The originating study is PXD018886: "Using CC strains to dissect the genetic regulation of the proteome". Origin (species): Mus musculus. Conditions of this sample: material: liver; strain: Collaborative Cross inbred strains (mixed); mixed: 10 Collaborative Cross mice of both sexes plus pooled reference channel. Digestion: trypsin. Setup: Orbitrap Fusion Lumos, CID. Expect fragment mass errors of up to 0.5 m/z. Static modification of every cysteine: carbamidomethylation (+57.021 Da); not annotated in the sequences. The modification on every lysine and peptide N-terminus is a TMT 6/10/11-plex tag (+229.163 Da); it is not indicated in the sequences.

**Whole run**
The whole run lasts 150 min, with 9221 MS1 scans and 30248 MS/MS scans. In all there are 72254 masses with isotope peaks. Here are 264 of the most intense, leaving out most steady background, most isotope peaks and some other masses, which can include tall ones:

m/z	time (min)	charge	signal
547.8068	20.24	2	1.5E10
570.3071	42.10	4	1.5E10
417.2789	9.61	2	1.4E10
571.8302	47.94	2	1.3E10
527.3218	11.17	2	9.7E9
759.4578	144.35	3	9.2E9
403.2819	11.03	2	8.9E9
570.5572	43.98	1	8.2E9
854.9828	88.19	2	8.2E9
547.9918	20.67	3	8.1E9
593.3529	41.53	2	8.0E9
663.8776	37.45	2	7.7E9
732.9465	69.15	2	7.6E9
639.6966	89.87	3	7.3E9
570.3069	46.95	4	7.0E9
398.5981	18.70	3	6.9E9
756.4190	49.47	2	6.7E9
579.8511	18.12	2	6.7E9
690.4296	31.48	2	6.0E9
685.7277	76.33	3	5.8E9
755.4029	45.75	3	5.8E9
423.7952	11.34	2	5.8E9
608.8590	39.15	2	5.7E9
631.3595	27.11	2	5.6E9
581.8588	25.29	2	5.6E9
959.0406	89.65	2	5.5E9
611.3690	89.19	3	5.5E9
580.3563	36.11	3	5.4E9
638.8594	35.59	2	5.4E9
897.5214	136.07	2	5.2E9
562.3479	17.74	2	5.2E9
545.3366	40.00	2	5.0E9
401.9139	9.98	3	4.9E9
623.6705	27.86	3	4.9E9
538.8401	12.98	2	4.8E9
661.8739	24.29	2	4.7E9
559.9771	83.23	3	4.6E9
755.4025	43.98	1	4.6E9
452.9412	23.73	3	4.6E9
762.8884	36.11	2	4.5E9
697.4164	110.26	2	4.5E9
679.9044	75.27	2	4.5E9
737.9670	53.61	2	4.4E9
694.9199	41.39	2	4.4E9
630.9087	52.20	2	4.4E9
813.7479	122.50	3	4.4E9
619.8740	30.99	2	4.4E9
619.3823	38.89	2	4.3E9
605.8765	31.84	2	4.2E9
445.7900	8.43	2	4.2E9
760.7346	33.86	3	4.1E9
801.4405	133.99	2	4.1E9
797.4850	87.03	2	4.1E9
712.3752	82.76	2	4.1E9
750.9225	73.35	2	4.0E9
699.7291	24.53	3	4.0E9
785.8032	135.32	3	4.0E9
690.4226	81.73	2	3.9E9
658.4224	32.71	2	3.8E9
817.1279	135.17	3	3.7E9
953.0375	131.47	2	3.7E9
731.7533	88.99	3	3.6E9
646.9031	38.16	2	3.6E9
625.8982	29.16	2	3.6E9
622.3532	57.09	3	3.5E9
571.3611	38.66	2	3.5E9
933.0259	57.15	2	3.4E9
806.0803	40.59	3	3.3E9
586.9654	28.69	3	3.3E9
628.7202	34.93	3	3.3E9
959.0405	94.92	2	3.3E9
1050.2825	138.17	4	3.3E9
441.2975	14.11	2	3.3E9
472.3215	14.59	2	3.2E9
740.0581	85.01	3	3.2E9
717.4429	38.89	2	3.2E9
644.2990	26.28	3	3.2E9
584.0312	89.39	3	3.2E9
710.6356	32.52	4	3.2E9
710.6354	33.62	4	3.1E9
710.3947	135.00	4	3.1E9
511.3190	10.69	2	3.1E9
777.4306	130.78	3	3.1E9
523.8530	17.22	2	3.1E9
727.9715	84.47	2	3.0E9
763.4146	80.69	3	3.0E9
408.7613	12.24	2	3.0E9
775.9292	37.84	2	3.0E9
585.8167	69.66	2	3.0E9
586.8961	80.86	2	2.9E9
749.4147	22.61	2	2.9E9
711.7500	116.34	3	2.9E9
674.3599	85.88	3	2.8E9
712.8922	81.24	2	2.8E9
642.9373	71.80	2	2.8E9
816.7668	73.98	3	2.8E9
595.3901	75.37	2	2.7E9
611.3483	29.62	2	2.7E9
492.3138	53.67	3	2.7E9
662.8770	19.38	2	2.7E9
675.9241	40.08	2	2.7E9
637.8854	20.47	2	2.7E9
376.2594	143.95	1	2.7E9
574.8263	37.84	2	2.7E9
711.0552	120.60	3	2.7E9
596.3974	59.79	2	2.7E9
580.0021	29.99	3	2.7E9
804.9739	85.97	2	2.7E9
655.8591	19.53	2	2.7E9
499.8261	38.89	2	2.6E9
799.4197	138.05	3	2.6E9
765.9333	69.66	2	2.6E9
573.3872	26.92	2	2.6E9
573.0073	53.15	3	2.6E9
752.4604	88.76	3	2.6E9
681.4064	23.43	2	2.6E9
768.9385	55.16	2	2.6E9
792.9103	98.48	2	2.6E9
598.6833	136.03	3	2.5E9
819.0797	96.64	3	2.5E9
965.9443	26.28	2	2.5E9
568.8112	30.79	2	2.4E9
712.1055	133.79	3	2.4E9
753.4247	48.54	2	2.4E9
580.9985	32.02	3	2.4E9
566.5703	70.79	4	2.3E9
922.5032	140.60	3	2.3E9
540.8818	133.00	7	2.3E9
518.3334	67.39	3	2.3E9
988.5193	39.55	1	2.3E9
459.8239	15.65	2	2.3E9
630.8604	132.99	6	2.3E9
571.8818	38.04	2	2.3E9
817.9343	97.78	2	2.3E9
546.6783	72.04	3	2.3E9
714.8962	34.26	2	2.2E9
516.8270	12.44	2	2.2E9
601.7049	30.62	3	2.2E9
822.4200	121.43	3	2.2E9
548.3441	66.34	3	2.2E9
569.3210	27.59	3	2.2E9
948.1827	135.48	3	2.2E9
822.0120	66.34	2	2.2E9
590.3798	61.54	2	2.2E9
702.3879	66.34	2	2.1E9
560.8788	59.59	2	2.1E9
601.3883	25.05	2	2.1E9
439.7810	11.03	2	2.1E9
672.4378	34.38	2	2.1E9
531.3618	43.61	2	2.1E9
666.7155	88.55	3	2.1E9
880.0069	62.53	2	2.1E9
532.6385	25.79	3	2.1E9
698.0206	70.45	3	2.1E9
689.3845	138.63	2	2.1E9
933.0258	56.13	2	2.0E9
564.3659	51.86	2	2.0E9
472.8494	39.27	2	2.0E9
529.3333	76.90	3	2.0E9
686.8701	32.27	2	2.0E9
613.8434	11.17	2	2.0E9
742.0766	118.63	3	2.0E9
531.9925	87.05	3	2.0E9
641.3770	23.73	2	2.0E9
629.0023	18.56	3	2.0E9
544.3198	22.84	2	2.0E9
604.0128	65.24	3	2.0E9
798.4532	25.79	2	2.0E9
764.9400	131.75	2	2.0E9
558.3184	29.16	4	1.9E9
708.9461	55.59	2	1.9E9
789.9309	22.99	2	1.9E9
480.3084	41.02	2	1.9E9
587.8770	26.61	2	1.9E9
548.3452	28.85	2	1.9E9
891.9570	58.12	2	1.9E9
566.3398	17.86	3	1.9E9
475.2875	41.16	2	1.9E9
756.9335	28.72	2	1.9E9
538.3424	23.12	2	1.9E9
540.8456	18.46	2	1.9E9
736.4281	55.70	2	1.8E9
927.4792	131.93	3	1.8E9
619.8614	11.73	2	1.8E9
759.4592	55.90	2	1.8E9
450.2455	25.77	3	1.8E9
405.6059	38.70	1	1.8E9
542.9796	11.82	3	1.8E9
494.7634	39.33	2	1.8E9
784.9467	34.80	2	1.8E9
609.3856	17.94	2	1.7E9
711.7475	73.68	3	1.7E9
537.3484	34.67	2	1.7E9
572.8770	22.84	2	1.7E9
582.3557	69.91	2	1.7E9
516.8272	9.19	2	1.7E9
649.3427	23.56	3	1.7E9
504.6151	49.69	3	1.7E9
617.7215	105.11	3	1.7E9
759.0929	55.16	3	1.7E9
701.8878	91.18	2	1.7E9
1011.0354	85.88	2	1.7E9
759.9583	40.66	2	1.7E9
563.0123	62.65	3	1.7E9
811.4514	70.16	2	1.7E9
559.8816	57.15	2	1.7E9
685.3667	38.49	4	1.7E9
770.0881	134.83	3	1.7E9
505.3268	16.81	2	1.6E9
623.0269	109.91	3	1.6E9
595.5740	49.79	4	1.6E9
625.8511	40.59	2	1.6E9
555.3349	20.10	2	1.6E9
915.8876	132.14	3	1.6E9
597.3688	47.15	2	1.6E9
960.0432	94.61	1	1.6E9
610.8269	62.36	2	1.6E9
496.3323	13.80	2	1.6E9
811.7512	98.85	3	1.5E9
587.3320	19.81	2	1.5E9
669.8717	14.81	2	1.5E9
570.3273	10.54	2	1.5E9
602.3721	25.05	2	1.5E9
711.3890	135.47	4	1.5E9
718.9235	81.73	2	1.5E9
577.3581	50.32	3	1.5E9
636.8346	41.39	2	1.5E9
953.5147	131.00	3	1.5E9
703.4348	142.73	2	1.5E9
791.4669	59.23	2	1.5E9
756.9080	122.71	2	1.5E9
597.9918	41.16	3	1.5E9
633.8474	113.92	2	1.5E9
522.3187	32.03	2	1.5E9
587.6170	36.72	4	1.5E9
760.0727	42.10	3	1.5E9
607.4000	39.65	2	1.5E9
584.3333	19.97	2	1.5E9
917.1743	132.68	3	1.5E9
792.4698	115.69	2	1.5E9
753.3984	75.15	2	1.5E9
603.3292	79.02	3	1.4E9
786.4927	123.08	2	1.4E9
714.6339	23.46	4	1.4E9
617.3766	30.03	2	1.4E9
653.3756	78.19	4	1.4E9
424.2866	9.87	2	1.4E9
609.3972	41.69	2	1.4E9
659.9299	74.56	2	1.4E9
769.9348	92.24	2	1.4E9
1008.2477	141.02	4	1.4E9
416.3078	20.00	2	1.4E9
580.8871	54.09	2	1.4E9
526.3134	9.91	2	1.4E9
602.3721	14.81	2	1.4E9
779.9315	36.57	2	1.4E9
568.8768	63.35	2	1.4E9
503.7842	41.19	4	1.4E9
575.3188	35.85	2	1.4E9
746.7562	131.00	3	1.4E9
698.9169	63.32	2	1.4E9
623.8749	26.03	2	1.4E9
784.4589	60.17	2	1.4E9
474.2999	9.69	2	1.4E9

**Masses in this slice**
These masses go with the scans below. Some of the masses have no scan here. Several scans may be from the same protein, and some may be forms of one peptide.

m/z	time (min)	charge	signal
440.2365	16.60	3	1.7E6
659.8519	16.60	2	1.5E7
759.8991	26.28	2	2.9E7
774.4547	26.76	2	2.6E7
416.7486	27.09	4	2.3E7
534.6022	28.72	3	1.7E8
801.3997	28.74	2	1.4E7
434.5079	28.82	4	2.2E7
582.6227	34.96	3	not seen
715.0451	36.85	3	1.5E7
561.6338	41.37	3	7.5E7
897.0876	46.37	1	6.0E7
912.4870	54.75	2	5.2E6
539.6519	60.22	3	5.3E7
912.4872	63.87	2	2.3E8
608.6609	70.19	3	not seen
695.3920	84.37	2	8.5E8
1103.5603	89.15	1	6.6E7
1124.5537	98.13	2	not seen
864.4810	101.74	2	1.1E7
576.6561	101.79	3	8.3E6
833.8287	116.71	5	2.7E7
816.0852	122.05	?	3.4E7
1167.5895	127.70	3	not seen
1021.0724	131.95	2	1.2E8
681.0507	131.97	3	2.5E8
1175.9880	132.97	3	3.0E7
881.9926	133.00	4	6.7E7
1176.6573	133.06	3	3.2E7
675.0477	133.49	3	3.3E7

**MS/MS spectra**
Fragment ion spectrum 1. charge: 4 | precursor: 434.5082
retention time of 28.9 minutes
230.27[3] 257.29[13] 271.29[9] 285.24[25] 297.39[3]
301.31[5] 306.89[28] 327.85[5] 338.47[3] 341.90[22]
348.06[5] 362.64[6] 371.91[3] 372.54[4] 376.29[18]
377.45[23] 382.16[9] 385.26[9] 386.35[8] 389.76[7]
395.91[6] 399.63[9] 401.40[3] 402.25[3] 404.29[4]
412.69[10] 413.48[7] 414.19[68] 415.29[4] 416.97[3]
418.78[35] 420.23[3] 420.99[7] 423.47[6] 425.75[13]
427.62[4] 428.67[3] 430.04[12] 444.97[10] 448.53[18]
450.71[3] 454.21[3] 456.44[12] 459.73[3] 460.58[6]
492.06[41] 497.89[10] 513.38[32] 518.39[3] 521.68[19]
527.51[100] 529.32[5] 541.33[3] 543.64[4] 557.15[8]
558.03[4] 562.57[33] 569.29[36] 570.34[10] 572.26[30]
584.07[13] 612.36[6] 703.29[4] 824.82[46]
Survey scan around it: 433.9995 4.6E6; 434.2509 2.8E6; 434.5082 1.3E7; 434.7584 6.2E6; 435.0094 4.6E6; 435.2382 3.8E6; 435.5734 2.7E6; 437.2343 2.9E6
Proposed sequence: AMHIAAAVEVHK (confidence 0.99)
Fragment annotation:
  376.29 y1
  513.38 y2
  257.29 y2 2+
  306.89 y3 2+
  456.44 y6 2+
  492.06 y7 2+
  527.51 y8 2+
  584.07 y9 2+
  301.31 b1
  569.29 b3
  285.24 b3 2+
  341.90 b4 2+
  377.45 b5 2+
  412.69 b6 2+
  448.53 b7 2+
  497.89 b8 2+
  562.57 b9 2+
  414.19 b2-H2O
  541.33 a3
  430.04 precursor-H2O 4+
  415.29 b2-H2O M+1
  570.34 b3 M+1

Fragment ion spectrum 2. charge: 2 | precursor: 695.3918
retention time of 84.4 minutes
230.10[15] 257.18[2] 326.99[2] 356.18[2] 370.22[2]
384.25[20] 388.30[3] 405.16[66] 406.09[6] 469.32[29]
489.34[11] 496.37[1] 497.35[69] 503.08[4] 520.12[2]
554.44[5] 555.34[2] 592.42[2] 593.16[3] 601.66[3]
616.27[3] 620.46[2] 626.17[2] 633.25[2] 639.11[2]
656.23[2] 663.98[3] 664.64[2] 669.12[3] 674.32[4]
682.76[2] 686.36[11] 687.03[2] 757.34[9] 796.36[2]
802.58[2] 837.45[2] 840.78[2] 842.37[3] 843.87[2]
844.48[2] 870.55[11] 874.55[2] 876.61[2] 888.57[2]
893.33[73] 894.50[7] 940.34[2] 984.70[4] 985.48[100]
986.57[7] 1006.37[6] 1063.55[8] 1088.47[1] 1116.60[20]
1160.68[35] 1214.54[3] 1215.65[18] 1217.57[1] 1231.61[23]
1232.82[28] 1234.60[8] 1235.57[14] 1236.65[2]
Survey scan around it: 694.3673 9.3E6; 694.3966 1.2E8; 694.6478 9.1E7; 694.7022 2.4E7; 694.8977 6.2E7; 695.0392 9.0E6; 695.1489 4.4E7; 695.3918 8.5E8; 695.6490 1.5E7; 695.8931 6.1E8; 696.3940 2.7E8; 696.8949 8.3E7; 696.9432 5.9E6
Proposed sequence: PGLPYLDMVR (confidence 0.99)
Fragment annotation:
  405.16 y3
  520.12 y4
  893.33 y7
  1063.55 y9
  384.25 b2
  497.35 b3
  757.34 b5
  870.55 b6
  985.48 b7
  1116.60 b8
  1215.65 b9
  257.18 y2-NH3
  388.30 y3-NH3
  616.27 y5-NH3
  356.18 a2
  469.32 a3
  686.36 precursor-H2O 2+
  406.09 y3 M+1
  894.50 y7 M+1
  986.57 b7 M+1

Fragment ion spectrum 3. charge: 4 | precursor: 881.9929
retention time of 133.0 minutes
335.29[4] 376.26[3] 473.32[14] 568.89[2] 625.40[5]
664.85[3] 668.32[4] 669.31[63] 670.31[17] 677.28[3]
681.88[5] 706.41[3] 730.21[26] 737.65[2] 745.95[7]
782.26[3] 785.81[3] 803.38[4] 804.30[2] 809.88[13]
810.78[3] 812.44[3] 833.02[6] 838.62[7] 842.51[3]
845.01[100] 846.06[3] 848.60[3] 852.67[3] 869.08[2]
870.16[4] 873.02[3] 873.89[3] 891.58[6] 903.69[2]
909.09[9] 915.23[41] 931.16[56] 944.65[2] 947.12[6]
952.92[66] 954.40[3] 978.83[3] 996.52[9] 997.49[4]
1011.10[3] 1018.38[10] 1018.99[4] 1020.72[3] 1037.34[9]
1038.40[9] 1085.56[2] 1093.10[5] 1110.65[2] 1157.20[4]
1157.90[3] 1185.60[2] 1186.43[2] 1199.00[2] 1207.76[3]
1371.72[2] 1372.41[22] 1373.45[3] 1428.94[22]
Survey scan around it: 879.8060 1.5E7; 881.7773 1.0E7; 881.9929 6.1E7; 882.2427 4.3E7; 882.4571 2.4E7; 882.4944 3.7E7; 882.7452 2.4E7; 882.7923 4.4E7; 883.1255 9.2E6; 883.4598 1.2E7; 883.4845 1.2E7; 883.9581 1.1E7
Proposed sequence: HGLANLTAELLQQGANPNLQTEEALPVPK (confidence 0.99)
Fragment annotation:
  376.26 y1
  473.32 y2
  669.31 y4
  335.29 y4 2+
  833.02 y13 2+
  1018.38 y17 2+
  625.40 b10 2+
  745.95 b12 2+
  809.88 b13 2+
  838.62 b14 2+
  931.16 b16 2+
  1093.10 b19 2+
  1157.20 b20 2+
  1207.76 b21 2+
  1372.41 b24 2+
  1428.94 b25 2+
  670.31 y4 M+1

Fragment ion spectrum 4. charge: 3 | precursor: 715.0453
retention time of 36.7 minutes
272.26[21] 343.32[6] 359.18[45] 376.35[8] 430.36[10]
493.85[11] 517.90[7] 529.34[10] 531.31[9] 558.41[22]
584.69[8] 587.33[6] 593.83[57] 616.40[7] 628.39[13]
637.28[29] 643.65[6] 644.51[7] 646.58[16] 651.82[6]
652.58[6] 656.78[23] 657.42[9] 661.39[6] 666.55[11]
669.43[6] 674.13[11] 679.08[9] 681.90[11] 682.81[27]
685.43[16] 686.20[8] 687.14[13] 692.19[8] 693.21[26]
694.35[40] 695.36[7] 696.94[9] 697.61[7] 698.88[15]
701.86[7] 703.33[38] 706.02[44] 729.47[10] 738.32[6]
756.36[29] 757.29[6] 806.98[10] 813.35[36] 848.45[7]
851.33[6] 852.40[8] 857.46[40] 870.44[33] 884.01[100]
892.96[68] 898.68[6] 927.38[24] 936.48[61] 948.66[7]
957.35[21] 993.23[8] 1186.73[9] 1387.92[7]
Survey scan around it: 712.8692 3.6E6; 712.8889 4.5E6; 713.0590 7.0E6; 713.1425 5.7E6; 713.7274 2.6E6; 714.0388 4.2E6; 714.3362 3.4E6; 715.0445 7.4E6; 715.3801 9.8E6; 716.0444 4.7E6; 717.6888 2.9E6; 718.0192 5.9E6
Proposed sequence: ISVSLQEEASGGPQTASPR (confidence 0.99)
Fragment annotation:
  272.26 y2
  359.18 y3
  531.31 y5
  756.36 y7
  813.35 y8
  870.44 y9
  957.35 y10
  643.65 y13 2+
  343.32 b1
  529.34 b3
  616.40 b4
  729.47 b5
  493.85 b7 2+
  558.41 b8 2+
  1186.73 b9
  593.83 b9 2+
  637.28 b10 2+
  694.35 b12 2+
  806.98 b14 2+
  892.96 b16 2+
  936.48 b17 2+
  738.32 y7-H2O
  852.40 y9-H2O
  698.88 y14-H2O 2+
  628.39 b10-H2O 2+
  656.78 b11-H2O 2+
  685.43 b12-H2O 2+
  884.01 b16-H2O 2+
  927.38 b17-H2O 2+
  430.36 b2 or y4
  757.29 y7 M+1

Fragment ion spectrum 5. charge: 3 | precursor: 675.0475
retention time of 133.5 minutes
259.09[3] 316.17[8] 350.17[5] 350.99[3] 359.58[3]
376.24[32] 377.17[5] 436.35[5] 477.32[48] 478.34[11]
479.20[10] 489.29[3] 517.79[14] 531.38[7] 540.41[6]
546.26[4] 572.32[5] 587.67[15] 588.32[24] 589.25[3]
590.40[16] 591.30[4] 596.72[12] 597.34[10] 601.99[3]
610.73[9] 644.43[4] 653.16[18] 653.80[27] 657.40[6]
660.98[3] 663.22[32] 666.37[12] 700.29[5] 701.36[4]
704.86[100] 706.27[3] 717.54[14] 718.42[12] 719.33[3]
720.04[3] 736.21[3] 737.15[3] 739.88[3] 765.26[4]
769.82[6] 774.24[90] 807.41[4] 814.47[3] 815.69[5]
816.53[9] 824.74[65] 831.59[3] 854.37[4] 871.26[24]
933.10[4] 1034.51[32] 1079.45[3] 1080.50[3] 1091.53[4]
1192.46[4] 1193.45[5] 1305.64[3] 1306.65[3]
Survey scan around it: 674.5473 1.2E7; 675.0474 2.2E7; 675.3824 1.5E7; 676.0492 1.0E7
Proposed sequence: D(-18.01)GFGFADGTLLQLTK (confidence 0.75); DGFGFAD(-18.01)GTLLQLTK (confidence 0.05); DGFGFADGT(-18.01)LLQLTK (confidence 0.05)
Same sequence; the site is what is uncertain.
Fragment annotation, taking the likeliest candidate:
  376.24 y1
  477.32 y2
  590.40 y3
  831.59 y5
  588.32 b4
  1079.45 b9
  540.41 b9 2+
  1192.46 b10
  596.72 b10 2+
  1305.64 b11
  653.80 b11 2+
  717.54 b12 2+
  774.24 b13 2+
  824.74 b14 2+
  572.32 y3-H2O
  814.47 y5-NH3
  587.67 b10-H2O 2+
  377.17 y1 M+1
  478.34 y2 M+1
  589.25 b4 M+1
  591.30 y3 M+1
  1306.65 b11 M+1

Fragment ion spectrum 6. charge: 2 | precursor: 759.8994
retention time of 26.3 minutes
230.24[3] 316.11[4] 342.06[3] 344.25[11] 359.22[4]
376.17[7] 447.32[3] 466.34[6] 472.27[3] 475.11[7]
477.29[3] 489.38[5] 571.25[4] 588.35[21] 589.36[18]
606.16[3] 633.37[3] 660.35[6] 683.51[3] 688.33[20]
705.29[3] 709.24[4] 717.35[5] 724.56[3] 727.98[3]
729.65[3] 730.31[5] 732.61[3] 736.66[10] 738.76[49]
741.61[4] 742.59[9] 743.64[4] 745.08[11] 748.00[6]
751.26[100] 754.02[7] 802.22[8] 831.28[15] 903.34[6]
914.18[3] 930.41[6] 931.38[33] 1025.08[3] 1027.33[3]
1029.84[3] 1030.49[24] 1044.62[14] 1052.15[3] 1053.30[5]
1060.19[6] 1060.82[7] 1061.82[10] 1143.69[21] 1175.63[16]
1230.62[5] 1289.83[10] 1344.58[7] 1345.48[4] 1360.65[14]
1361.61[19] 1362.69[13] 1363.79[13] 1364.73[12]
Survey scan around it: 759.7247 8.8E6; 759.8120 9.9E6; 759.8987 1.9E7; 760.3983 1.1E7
Proposed sequence: NMNVNEVISNR (confidence 0.99)
Fragment annotation:
  376.17 y3
  489.38 y4
  588.35 y5
  717.35 y6
  831.28 y7
  930.41 y8
  1044.62 y9
  1175.63 y10
  344.25 b1
  475.11 b2
  688.33 b4
  802.22 b5
  931.38 b6
  1030.49 b7
  1143.69 b8
  1230.62 b9
  1344.58 b10
  472.27 y4-NH3
  316.11 a1
  447.32 a2
  660.35 a4
  751.26 precursor-H2O 2+
  1345.48 b10 M+1

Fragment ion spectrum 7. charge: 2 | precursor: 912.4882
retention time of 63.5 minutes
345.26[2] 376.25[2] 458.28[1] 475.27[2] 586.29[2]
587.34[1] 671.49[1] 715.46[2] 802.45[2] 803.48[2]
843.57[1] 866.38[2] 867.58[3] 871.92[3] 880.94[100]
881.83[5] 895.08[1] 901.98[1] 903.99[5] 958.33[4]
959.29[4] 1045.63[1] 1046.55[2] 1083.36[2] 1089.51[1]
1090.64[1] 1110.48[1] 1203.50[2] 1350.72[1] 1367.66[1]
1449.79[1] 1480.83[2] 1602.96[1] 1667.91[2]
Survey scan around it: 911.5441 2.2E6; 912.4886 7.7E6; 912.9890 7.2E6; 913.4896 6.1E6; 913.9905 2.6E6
Proposed sequence: DIQEGADMLM(+15.99)VK (confidence 0.80); DIQEGADM(+15.99)LMVK (confidence 0.05)
Same sequence; the site is what is uncertain.
Fragment annotation, taking the likeliest candidate:
  376.25 y1
  475.27 y2
  715.46 b4
  958.33 b7
  1089.51 b8

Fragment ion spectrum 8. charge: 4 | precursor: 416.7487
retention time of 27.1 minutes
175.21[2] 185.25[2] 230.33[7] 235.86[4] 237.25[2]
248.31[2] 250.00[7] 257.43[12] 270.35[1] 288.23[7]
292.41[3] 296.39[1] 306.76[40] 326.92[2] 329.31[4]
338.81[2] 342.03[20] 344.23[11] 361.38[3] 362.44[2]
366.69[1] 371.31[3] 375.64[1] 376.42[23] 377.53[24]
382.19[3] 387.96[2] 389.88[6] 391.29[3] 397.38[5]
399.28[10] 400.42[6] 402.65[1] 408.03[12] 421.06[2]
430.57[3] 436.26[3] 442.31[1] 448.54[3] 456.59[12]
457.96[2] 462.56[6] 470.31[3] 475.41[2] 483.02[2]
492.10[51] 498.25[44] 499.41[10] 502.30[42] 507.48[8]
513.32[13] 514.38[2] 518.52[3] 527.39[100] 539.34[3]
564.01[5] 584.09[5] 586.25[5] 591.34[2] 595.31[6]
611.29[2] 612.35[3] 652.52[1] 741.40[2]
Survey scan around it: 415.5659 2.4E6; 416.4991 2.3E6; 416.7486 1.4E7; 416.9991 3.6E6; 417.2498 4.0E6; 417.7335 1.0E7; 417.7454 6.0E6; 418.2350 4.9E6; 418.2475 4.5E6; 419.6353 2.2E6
Against scan 1, the neutral mass is about 71.04 Da lighter. Recurring here: scan 1's y1, y2, y2 2+, y6 2+, y7 2+, y8 2+ and y9 2+. Moved by the same mass, divided by the ion's charge: scan 1's b3 to 498.25 (b2 here), b5 2+ to 342.03 (b4 2+ here), b6 2+ to 377.53 (b5 2+ here).
Proposed sequence: MHIAAAVEVHK (confidence 0.99)
Fragment annotation:
  376.42 y1
  513.32 y2
  257.43 y2 2+
  612.35 y3
  456.59 y6 2+
  492.10 y7 2+
  527.39 y8 2+
  584.09 y9 2+
  361.38 b1
  498.25 b2
  342.03 b4 2+
  377.53 b5 2+
  470.31 a2
  499.41 b2 M+1
  514.38 y2 M+1

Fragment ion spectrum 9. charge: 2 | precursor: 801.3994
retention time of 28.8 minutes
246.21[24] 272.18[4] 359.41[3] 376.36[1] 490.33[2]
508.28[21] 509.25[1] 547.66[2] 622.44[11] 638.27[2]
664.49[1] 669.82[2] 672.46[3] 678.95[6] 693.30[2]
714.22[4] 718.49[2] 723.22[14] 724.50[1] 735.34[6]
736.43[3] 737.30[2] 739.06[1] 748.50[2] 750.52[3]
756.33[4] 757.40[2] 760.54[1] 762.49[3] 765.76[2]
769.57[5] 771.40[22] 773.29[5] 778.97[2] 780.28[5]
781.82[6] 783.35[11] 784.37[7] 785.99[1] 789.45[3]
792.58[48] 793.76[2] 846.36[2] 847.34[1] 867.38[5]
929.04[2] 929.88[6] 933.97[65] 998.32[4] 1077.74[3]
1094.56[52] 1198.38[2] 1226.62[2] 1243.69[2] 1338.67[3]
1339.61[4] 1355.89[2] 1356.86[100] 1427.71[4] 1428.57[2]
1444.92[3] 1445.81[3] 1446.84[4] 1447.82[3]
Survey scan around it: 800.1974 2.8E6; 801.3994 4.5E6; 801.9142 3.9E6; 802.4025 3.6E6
Proposed sequence: EGYRPFDFDAR (confidence 0.98)
Fragment annotation:
  246.21 y2
  508.28 y4
  867.38 y7
  622.44 y10 2+
  735.34 b4
  1094.56 b7
  1356.86 b9
  1427.71 b10
  1338.67 b9-H2O
  1339.61 b9-NH3
  792.58 precursor-H2O 2+
  509.25 y4 M+1
  736.43 b4 M+1
  1428.57 b10 M+1

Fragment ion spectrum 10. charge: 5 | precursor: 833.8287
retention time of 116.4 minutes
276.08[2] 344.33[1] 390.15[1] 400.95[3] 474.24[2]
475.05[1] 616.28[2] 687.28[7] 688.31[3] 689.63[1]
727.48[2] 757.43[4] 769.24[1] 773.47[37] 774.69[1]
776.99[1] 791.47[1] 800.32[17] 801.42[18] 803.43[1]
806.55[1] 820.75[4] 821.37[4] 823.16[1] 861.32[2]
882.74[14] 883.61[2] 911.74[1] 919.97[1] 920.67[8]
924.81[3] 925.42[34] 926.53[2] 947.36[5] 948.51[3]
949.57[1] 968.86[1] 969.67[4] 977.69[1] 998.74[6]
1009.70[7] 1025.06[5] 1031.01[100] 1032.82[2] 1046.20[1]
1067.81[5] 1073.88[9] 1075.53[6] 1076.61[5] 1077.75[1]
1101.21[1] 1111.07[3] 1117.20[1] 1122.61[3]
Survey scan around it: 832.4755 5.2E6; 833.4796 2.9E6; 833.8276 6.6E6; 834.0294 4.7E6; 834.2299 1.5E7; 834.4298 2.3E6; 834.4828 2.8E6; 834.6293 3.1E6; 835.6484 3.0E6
Proposed sequence: not identified

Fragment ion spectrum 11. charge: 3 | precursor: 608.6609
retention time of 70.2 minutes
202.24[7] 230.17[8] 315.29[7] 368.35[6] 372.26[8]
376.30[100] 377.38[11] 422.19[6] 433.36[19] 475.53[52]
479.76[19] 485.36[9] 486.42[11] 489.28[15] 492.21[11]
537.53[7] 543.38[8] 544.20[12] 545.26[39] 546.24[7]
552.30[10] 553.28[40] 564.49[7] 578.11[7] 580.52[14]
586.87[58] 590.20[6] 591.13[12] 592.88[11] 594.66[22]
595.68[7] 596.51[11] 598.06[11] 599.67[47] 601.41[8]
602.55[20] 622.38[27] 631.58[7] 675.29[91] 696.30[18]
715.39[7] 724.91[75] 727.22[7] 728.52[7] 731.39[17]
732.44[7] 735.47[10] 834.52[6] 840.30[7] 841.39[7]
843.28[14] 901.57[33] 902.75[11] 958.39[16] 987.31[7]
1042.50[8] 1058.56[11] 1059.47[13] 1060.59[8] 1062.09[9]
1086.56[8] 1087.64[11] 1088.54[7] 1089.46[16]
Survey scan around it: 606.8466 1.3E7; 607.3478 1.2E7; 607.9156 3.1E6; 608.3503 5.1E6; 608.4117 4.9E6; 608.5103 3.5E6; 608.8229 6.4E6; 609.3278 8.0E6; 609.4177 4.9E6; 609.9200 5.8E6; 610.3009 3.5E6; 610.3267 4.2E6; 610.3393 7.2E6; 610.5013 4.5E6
Proposed sequence: DIQEGADMLM(+15.99)VK (confidence 0.99)
Fragment annotation:
  376.30 y1
  622.38 y3
  735.47 y4
  368.35 y4 2+
  715.39 b4
  843.28 b6
  422.19 b6 2+
  958.39 b7
  479.76 b7 2+
  1089.46 b8
  545.26 b8 2+
  675.29 b10 2+
  724.91 b11 2+
  731.39 y11-H2O 2+
  592.88 b9-H2O 2+
  377.38 y1 M+1

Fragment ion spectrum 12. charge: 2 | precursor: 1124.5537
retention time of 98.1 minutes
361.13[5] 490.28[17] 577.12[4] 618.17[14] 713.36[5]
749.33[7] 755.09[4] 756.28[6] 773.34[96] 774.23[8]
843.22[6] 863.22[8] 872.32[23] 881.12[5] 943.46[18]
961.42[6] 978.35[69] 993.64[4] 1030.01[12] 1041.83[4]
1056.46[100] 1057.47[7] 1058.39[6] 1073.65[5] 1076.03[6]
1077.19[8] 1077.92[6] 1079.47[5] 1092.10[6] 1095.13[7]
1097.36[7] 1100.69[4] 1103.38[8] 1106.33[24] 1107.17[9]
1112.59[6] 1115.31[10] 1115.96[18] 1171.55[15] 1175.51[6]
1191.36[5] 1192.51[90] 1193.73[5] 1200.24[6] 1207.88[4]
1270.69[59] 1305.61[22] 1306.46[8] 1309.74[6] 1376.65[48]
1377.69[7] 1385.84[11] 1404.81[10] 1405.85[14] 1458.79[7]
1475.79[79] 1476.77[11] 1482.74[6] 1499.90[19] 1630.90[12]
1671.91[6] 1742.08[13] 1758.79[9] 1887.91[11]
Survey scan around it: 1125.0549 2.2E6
Proposed sequence: MEQMNDVDLAVPVMSPSR (confidence 0.99)
Fragment annotation:
  773.34 y7
  872.32 y8
  943.46 y9
  1056.46 y10
  1171.55 y11
  1270.69 y12
  1385.84 y13
  1499.90 y14
  1630.90 y15
  1758.79 y16
  1887.91 y17
  361.13 b1
  490.28 b2
  618.17 b3
  749.33 b4
  863.22 b5
  978.35 b6
  1192.51 b8
  1305.61 b9
  1376.65 b10
  1475.79 b11
  1671.91 b13
  756.28 y7-NH3
  1482.74 y14-NH3
  961.42 b6-NH3
  1175.51 b8-NH3
  1458.79 b11-NH3
  1115.31 precursor-H2O 2+
  774.23 y7 M+1
  1057.47 y10 M+1
  1306.46 b9 M+1
  1377.69 b10 M+1
  1476.77 b11 M+1

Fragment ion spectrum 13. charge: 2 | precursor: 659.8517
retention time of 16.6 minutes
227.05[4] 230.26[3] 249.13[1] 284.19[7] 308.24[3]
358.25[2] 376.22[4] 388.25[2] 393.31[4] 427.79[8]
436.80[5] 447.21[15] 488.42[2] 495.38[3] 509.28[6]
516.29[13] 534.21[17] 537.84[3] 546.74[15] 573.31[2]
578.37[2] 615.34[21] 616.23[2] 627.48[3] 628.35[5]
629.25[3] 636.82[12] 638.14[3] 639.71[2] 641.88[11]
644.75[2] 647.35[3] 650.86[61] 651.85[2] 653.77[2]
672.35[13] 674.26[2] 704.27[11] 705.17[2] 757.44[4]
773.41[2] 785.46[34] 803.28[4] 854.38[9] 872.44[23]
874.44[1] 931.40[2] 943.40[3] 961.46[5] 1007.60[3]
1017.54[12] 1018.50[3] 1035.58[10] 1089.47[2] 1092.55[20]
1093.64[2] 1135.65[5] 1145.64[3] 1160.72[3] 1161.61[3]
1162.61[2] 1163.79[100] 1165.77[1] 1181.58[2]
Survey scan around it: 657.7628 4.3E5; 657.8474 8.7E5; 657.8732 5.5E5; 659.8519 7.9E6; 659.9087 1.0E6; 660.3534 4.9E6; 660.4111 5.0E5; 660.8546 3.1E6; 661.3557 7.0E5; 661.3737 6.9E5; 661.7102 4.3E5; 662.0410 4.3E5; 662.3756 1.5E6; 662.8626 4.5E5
Proposed sequence: ASGAVGLSYGAH (confidence 0.99)
Fragment annotation:
  227.05 y2
  284.19 y3
  447.21 y4
  534.21 y5
  647.35 y6
  704.27 y7
  388.25 b2
  516.29 b4
  615.34 b5
  672.35 b6
  785.46 b7
  872.44 b8
  1035.58 b9
  1092.55 b10
  1163.79 b11
  854.38 b8-H2O
  1017.54 b9-H2O
  1145.64 b11-H2O
  757.44 a7
  1007.60 a9
  1135.65 a11
  650.86 precursor-H2O 2+
  616.23 b5 M+1
  705.17 y7 M+1
  1093.64 b10 M+1

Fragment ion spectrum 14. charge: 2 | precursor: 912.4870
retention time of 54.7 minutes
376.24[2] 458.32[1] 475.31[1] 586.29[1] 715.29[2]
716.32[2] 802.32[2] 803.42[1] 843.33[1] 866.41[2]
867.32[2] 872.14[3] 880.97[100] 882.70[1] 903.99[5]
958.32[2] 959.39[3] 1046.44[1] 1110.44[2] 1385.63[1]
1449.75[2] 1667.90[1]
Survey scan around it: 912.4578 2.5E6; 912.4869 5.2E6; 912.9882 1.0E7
Proposed sequence: DIQEGADMLM(+15.99)VK (confidence 0.45); DIQEGADM(+15.99)LMVK (confidence 0.40)
Same sequence; the site is what is uncertain.
Fragment annotation, taking the likeliest candidate:
  376.24 y1
  475.31 y2
  866.41 y5
  586.29 b3
  715.29 b4
  843.33 b6
  958.32 b7

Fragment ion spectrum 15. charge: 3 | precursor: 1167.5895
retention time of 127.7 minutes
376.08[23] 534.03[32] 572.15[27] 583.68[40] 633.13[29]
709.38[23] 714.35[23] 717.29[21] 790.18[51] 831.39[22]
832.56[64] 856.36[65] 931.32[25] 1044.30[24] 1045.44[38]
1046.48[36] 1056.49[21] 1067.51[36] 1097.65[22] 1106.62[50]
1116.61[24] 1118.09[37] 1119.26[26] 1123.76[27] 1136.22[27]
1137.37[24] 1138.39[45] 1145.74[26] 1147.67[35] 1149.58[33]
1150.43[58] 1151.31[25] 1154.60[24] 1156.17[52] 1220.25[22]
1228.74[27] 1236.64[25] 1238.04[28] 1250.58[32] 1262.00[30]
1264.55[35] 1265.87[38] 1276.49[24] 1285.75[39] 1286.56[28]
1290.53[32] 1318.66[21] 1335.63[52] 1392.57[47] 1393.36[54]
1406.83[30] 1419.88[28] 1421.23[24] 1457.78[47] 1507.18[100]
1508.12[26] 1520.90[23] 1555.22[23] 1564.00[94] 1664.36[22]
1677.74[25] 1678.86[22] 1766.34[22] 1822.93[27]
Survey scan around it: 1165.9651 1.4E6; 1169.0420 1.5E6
Proposed sequence: LNDHFPLVVWQTGSGTQTNMNVN(+0.98)EVISNR (confidence 0.75); LNDHFPLVVWQTGSGTQTNMN(+0.98)VNEVISNR (confidence 0.10)
Same sequence; the site is what is uncertain.
Fragment annotation, taking the likeliest candidate:
  376.08 y3
  717.29 y6
  832.56 y7
  931.32 y8
  1045.44 y9
  1290.53 y11
  1677.74 y15
  572.15 b3
  709.38 b4
  856.36 b5
  534.03 b7 2+
  583.68 b8 2+
  1264.55 b9
  633.13 b9 2+
  790.18 b11 2+
  1228.74 b20 2+
  1285.75 b21 2+
  1335.63 b22 2+
  1392.57 b23 2+
  1507.18 b25 2+
  1147.67 b8-H2O
  1276.49 b21-H2O 2+
  1236.64 a9
  1678.86 y15 M+1

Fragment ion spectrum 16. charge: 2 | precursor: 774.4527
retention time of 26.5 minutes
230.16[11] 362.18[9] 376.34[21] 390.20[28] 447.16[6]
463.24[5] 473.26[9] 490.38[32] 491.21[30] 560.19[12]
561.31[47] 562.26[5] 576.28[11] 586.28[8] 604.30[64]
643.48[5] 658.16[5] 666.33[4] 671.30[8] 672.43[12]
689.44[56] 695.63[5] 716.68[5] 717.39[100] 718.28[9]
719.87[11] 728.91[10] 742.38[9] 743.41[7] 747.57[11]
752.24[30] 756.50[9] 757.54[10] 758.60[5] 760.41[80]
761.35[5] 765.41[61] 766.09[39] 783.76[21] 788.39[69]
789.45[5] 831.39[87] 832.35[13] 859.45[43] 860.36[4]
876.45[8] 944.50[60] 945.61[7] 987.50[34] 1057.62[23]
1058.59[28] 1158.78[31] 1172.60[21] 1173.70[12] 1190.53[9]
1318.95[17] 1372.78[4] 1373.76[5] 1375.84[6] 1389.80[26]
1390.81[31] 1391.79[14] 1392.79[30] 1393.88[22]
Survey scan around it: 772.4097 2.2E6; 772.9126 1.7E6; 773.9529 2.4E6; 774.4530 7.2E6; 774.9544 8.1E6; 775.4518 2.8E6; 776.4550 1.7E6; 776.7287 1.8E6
Proposed sequence: CTLLAAQANK (confidence 0.99)
Fragment annotation:
  376.34 y1
  490.38 y2
  561.31 y3
  689.44 y4
  760.41 y5
  831.39 y6
  944.50 y7
  1057.62 y8
  1158.78 y9
  390.20 b1
  604.30 b3
  717.39 b4
  788.39 b5
  859.45 b6
  987.50 b7
  1058.59 b8
  1172.60 b9
  671.30 y4-H2O
  672.43 y4-NH3
  742.38 y5-H2O
  586.28 b3-H2O
  362.18 a1
  463.24 a2
  576.28 a3
  473.26 y2-NH3 or b2-H2O
  765.41 precursor-H2O 2+
  562.26 y3 M+1
  718.28 b4 M+1
  761.35 y5 M+1
  789.45 b5 M+1
  832.35 y6 M+1
  860.36 b6 M+1
  945.61 y7 M+1
  1173.70 b9 M+1

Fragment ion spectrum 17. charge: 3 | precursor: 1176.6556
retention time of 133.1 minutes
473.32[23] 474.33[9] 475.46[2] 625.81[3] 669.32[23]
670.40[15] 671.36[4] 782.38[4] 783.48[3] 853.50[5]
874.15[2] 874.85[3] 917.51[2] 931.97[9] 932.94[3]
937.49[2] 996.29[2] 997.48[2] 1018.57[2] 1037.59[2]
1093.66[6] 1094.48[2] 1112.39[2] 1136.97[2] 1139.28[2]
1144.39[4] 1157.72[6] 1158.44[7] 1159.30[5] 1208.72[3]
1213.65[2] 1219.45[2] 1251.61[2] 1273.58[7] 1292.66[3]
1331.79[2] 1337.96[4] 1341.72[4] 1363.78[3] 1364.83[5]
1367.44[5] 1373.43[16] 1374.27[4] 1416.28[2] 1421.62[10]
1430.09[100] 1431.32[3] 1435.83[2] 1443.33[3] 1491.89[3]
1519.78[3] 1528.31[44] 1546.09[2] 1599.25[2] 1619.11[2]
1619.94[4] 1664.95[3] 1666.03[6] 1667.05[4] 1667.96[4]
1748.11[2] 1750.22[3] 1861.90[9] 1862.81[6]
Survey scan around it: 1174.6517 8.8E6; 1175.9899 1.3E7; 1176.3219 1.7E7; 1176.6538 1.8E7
Proposed sequence: HGLAN(+0.98)LTAELLQQGANPNLQTEEALPVPK with an M+2 precursor (confidence 0.75)
Fragment annotation:
  473.32 y2
  669.32 y4
  782.38 y5
  853.50 y6
  1664.95 y13
  937.49 b7
  625.81 b10 2+
  1363.78 b11
  1491.89 b12
  1619.94 b13
  1861.90 b16
  931.97 b16 2+
  1157.72 b20 2+
  1435.83 y11-H2O
  474.33 y2 M+1
  1862.81 b16 M+1

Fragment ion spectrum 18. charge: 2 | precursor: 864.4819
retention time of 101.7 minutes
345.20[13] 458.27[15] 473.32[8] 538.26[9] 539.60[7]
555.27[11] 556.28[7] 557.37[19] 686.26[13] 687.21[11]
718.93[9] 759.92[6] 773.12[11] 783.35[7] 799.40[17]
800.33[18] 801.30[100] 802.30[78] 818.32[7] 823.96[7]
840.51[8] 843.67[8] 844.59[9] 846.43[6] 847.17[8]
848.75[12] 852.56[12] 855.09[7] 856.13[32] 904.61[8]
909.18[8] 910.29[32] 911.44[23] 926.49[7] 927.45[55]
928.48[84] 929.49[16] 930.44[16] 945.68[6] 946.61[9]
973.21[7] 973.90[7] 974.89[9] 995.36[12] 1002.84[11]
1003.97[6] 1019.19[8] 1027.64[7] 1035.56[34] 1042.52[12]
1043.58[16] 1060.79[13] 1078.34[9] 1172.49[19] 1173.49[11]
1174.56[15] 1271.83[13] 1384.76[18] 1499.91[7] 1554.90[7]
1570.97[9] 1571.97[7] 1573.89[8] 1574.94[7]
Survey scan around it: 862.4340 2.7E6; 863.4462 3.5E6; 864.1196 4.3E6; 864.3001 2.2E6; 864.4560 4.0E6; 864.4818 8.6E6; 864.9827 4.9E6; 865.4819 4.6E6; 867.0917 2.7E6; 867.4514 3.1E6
Proposed sequence: DLVEDQPFPGLLR (confidence 0.99)
Fragment annotation:
  555.27 y5
  799.40 y7
  927.45 y8
  1042.52 y9
  345.20 b1
  557.37 b3
  686.26 b4
  801.30 b5
  538.26 y5-NH3
  783.35 b5-H2O
  458.27 y4 or b2

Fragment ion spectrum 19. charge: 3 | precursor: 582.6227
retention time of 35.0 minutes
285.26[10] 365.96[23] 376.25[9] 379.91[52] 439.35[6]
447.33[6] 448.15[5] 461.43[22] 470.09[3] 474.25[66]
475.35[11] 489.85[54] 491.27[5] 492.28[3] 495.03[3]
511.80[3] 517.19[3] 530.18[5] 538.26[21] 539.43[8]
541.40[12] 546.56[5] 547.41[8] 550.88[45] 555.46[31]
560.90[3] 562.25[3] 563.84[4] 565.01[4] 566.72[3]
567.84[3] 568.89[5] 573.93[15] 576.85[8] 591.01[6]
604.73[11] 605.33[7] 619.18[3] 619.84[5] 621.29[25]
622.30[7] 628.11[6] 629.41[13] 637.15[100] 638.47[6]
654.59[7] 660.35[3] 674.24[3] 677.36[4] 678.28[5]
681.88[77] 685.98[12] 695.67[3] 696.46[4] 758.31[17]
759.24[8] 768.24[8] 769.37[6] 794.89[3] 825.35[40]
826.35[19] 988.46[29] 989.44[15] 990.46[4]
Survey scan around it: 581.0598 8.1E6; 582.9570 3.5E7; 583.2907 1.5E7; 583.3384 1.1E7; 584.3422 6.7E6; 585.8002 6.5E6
Proposed sequence: EDFHYGMVVTYR (confidence 0.99)
Fragment annotation:
  538.26 y4
  768.24 y6
  825.35 y7
  988.46 y8
  474.25 b2
  621.29 b3
  758.31 b4
  379.91 b4 2+
  461.43 b5 2+
  489.85 b6 2+
  555.46 b7 2+
  604.73 b8 2+
  637.15 y10 2+ or y5
  475.35 b2 M+1
  539.43 y4 M+1
  622.30 b3 M+1
  759.24 b4 M+1
  826.35 y7 M+1
  989.44 y8 M+1

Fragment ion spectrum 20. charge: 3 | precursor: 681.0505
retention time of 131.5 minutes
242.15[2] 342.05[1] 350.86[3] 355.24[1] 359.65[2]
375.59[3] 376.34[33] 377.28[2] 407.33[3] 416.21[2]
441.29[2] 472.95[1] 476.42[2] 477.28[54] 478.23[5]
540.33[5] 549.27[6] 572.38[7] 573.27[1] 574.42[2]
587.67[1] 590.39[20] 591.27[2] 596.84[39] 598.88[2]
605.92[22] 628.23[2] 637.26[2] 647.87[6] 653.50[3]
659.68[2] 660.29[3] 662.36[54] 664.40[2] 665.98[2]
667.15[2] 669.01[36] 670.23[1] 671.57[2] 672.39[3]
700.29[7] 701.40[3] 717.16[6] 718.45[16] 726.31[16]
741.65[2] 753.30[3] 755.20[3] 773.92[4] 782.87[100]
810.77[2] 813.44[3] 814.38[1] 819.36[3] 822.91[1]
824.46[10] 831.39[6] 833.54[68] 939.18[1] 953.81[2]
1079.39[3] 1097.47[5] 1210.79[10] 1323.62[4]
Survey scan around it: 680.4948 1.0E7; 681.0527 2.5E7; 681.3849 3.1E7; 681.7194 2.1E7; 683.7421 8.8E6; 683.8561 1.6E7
Proposed sequence: DGFGFADGTLLQLTK (confidence 0.99)
Fragment annotation:
  376.34 y1
  477.28 y2
  590.39 y3
  718.45 y4
  831.39 y5
  549.27 b3
  753.30 b5
  1097.47 b9
  605.92 b10 2+
  1323.62 b11
  662.36 b11 2+
  726.31 b12 2+
  782.87 b13 2+
  833.54 b14 2+
  572.38 y3-H2O
  813.44 y5-H2O
  1079.39 b9-H2O
  540.33 b9-H2O 2+
  596.84 b10-H2O 2+
  653.50 b11-H2O 2+
  773.92 b13-H2O 2+
  824.46 b6 or b14-H2O 2+
  377.28 y1 M+1
  478.23 y2 M+1
  573.27 y3-H2O M+1
  591.27 y3 M+1
  814.38 y5-H2O M+1

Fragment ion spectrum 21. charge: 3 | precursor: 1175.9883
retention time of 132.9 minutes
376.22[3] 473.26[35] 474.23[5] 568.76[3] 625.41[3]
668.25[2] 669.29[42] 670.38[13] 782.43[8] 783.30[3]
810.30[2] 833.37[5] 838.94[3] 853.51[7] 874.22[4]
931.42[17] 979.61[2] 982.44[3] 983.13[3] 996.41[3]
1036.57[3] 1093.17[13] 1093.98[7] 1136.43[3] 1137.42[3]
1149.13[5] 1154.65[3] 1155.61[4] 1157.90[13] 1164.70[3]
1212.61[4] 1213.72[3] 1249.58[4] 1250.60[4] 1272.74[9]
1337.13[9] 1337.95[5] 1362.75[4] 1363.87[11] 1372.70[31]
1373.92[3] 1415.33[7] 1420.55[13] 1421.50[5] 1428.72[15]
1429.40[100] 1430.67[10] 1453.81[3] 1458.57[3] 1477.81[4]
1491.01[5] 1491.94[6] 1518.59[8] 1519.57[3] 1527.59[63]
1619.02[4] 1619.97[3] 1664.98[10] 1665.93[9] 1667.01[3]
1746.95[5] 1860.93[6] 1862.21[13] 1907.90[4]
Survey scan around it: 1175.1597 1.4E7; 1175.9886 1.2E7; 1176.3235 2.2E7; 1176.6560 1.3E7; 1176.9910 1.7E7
Proposed sequence: HGLANLTAELLQQGANPNLQ(+0.98)TEEALPVPK (confidence 0.45); HGLANLTAELLQQGANPN(+0.98)LQTEEALPVPK (confidence 0.30); HGLANLTAELLQQGAN(+0.98)PNLQTEEALPVPK (confidence 0.10)
Same sequence; the site is what is uncertain.
Fragment annotation, taking the likeliest candidate:
  376.22 y1
  473.26 y2
  669.29 y4
  782.43 y5
  853.51 y6
  982.44 y7
  1212.61 y9
  833.37 y13 2+
  1907.90 y16
  1136.43 b9
  568.76 b9 2+
  1249.58 b10
  625.41 b10 2+
  1362.75 b11
  838.94 b14 2+
  1746.95 b15
  874.22 b15 2+
  1860.93 b16
  931.42 b16 2+
  1036.57 b18 2+
  1093.17 b19 2+
  1157.90 b20 2+
  1272.74 b22 2+
  1372.70 b24 2+
  1429.40 b25 2+
  1477.81 b26 2+
  1527.59 b27 2+
  1363.87 b24-H2O 2+
  1337.13 b23 2+ or y23-H2O 2+
  1420.55 b25-H2O 2+ or b25-NH3 2+
  1518.59 b27-H2O 2+ or b27-NH3 2+
  474.23 y2 M+1
  670.38 y4 M+1
  783.30 y5 M+1
  1137.42 b9 M+1
  1213.72 y9 M+1

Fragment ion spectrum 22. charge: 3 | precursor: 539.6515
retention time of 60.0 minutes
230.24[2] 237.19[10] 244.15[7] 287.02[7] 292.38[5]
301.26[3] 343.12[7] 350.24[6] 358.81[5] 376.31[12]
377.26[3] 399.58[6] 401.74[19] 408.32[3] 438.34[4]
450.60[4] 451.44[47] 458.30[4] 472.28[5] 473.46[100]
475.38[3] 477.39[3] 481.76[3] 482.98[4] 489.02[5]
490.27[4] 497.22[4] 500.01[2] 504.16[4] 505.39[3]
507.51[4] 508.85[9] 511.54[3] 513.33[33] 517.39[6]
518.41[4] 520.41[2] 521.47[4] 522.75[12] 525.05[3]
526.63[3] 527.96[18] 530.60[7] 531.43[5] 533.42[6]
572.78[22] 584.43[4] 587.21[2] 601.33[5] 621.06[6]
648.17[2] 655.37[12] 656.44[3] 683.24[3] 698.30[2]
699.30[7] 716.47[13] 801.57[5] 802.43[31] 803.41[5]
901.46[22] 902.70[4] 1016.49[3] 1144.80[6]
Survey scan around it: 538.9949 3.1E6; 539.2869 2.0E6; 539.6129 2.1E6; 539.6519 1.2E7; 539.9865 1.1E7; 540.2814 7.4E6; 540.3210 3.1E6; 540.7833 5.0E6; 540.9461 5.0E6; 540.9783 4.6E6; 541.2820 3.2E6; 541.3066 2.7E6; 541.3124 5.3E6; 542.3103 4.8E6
Proposed sequence: PGLSAFVDQPK (confidence 0.99)
Fragment annotation:
  376.31 y1
  473.46 y2
  237.19 y2 2+
  601.33 y3
  716.47 y4
  408.32 y5 2+
  481.76 y6 2+
  517.39 y7 2+
  497.22 b3
  655.37 b5
  802.43 b6
  401.74 b6 2+
  901.46 b7
  451.44 b7 2+
  1144.80 b9
  572.78 b9 2+
  377.26 y1 M+1
  656.44 b5 M+1
  803.41 b6 M+1

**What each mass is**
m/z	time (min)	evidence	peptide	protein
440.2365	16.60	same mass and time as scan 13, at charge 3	ASGAVGLSYGAH	Ivd
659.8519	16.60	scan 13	ASGAVGLSYGAH	Ivd
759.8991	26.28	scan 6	NMNVNEVISNR	Fh
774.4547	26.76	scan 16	CTLLAAQANK	Ankfy1
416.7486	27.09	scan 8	MHIAAAVEVHK	Fh
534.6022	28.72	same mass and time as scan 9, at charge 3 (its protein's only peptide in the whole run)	EGYRPFDFDAR	L2hgdh (rests on one peptide)
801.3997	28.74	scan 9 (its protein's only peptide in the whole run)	EGYRPFDFDAR	L2hgdh (rests on one peptide)
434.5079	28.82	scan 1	AMHIAAAVEVHK	Fh
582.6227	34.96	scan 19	EDFHYGMVVTYR	Cr1l
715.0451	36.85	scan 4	ISVSLQEEASGGPQTASPR	Pnpla6
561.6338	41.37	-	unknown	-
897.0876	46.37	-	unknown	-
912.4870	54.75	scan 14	DIQEGADMLM(+15.99)VK (site uncertain)	Alad
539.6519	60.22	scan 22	PGLSAFVDQPK	Entpd5
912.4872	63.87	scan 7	DIQEGADMLM(+15.99)VK (site uncertain)	Alad
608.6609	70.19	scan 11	DIQEGADMLM(+15.99)VK	Alad
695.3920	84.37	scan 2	PGLPYLDMVR	Alad
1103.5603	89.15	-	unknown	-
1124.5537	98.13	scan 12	MEQMNDVDLAVPVMSPSR	Rpusd3
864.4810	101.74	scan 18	DLVEDQPFPGLLR	Rpusd3
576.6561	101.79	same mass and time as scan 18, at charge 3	DLVEDQPFPGLLR	Rpusd3
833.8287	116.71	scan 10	unknown	-
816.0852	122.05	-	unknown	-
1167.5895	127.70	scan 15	LNDHFPLVVWQTGSGTQTNMNVN(+0.98)EVISNR (site uncertain)	Fh
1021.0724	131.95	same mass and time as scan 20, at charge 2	DGFGFADGTLLQLTK	Entpd5
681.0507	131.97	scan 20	DGFGFADGTLLQLTK	Entpd5
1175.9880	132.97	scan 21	HGLANLTAELLQQGANPNLQ(+0.98)TEEALPVPK (site uncertain)	Ankfy1
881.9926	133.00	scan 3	HGLANLTAELLQQGANPNLQTEEALPVPK	Ankfy1
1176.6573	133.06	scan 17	HGLAN(+0.98)LTAELLQQGANPNLQTEEALPVPK with an M+2 precursor (uncertain)	Ankfy1, if the peptide is right
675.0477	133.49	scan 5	D(-18.01)GFGFADGTLLQLTK (site uncertain)	Entpd5

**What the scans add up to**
- Scans 1, 6, 8 and 15: 4 peptides of Fumarate hydratase, mitochondrial (Fh, P97807). These scans cover residues 129-157 and 191-202 of its 507 residues.
- Scans 2, 7, 11 and 14: 2 peptides of Delta-aminolevulinic acid dehydratase (Alad, P10518). These scans cover residues 241-262 of its 330 residues.
- Scans 3, 16 and 21: 2 peptides of Rabankyrin-5 (Ankfy1, Q810B6). These scans cover residues 34-43 and 501-529 of its 1169 residues. Scan 17 may belong here too.
- Scans 5, 20 and 22: 2 peptides of Ectonucleoside triphosphate diphosphohydrolase 5 (Entpd5, Q9WUZ9). These scans cover residues 87-97 and 388-402 of its 427 residues.
- Scans 12 and 18: 2 peptides of Mitochondrial mRNA pseudouridine synthase Rpusd3 (Rpusd3, Q14AI6). These scans cover residues 47-59 and 185-202 of its 344 residues.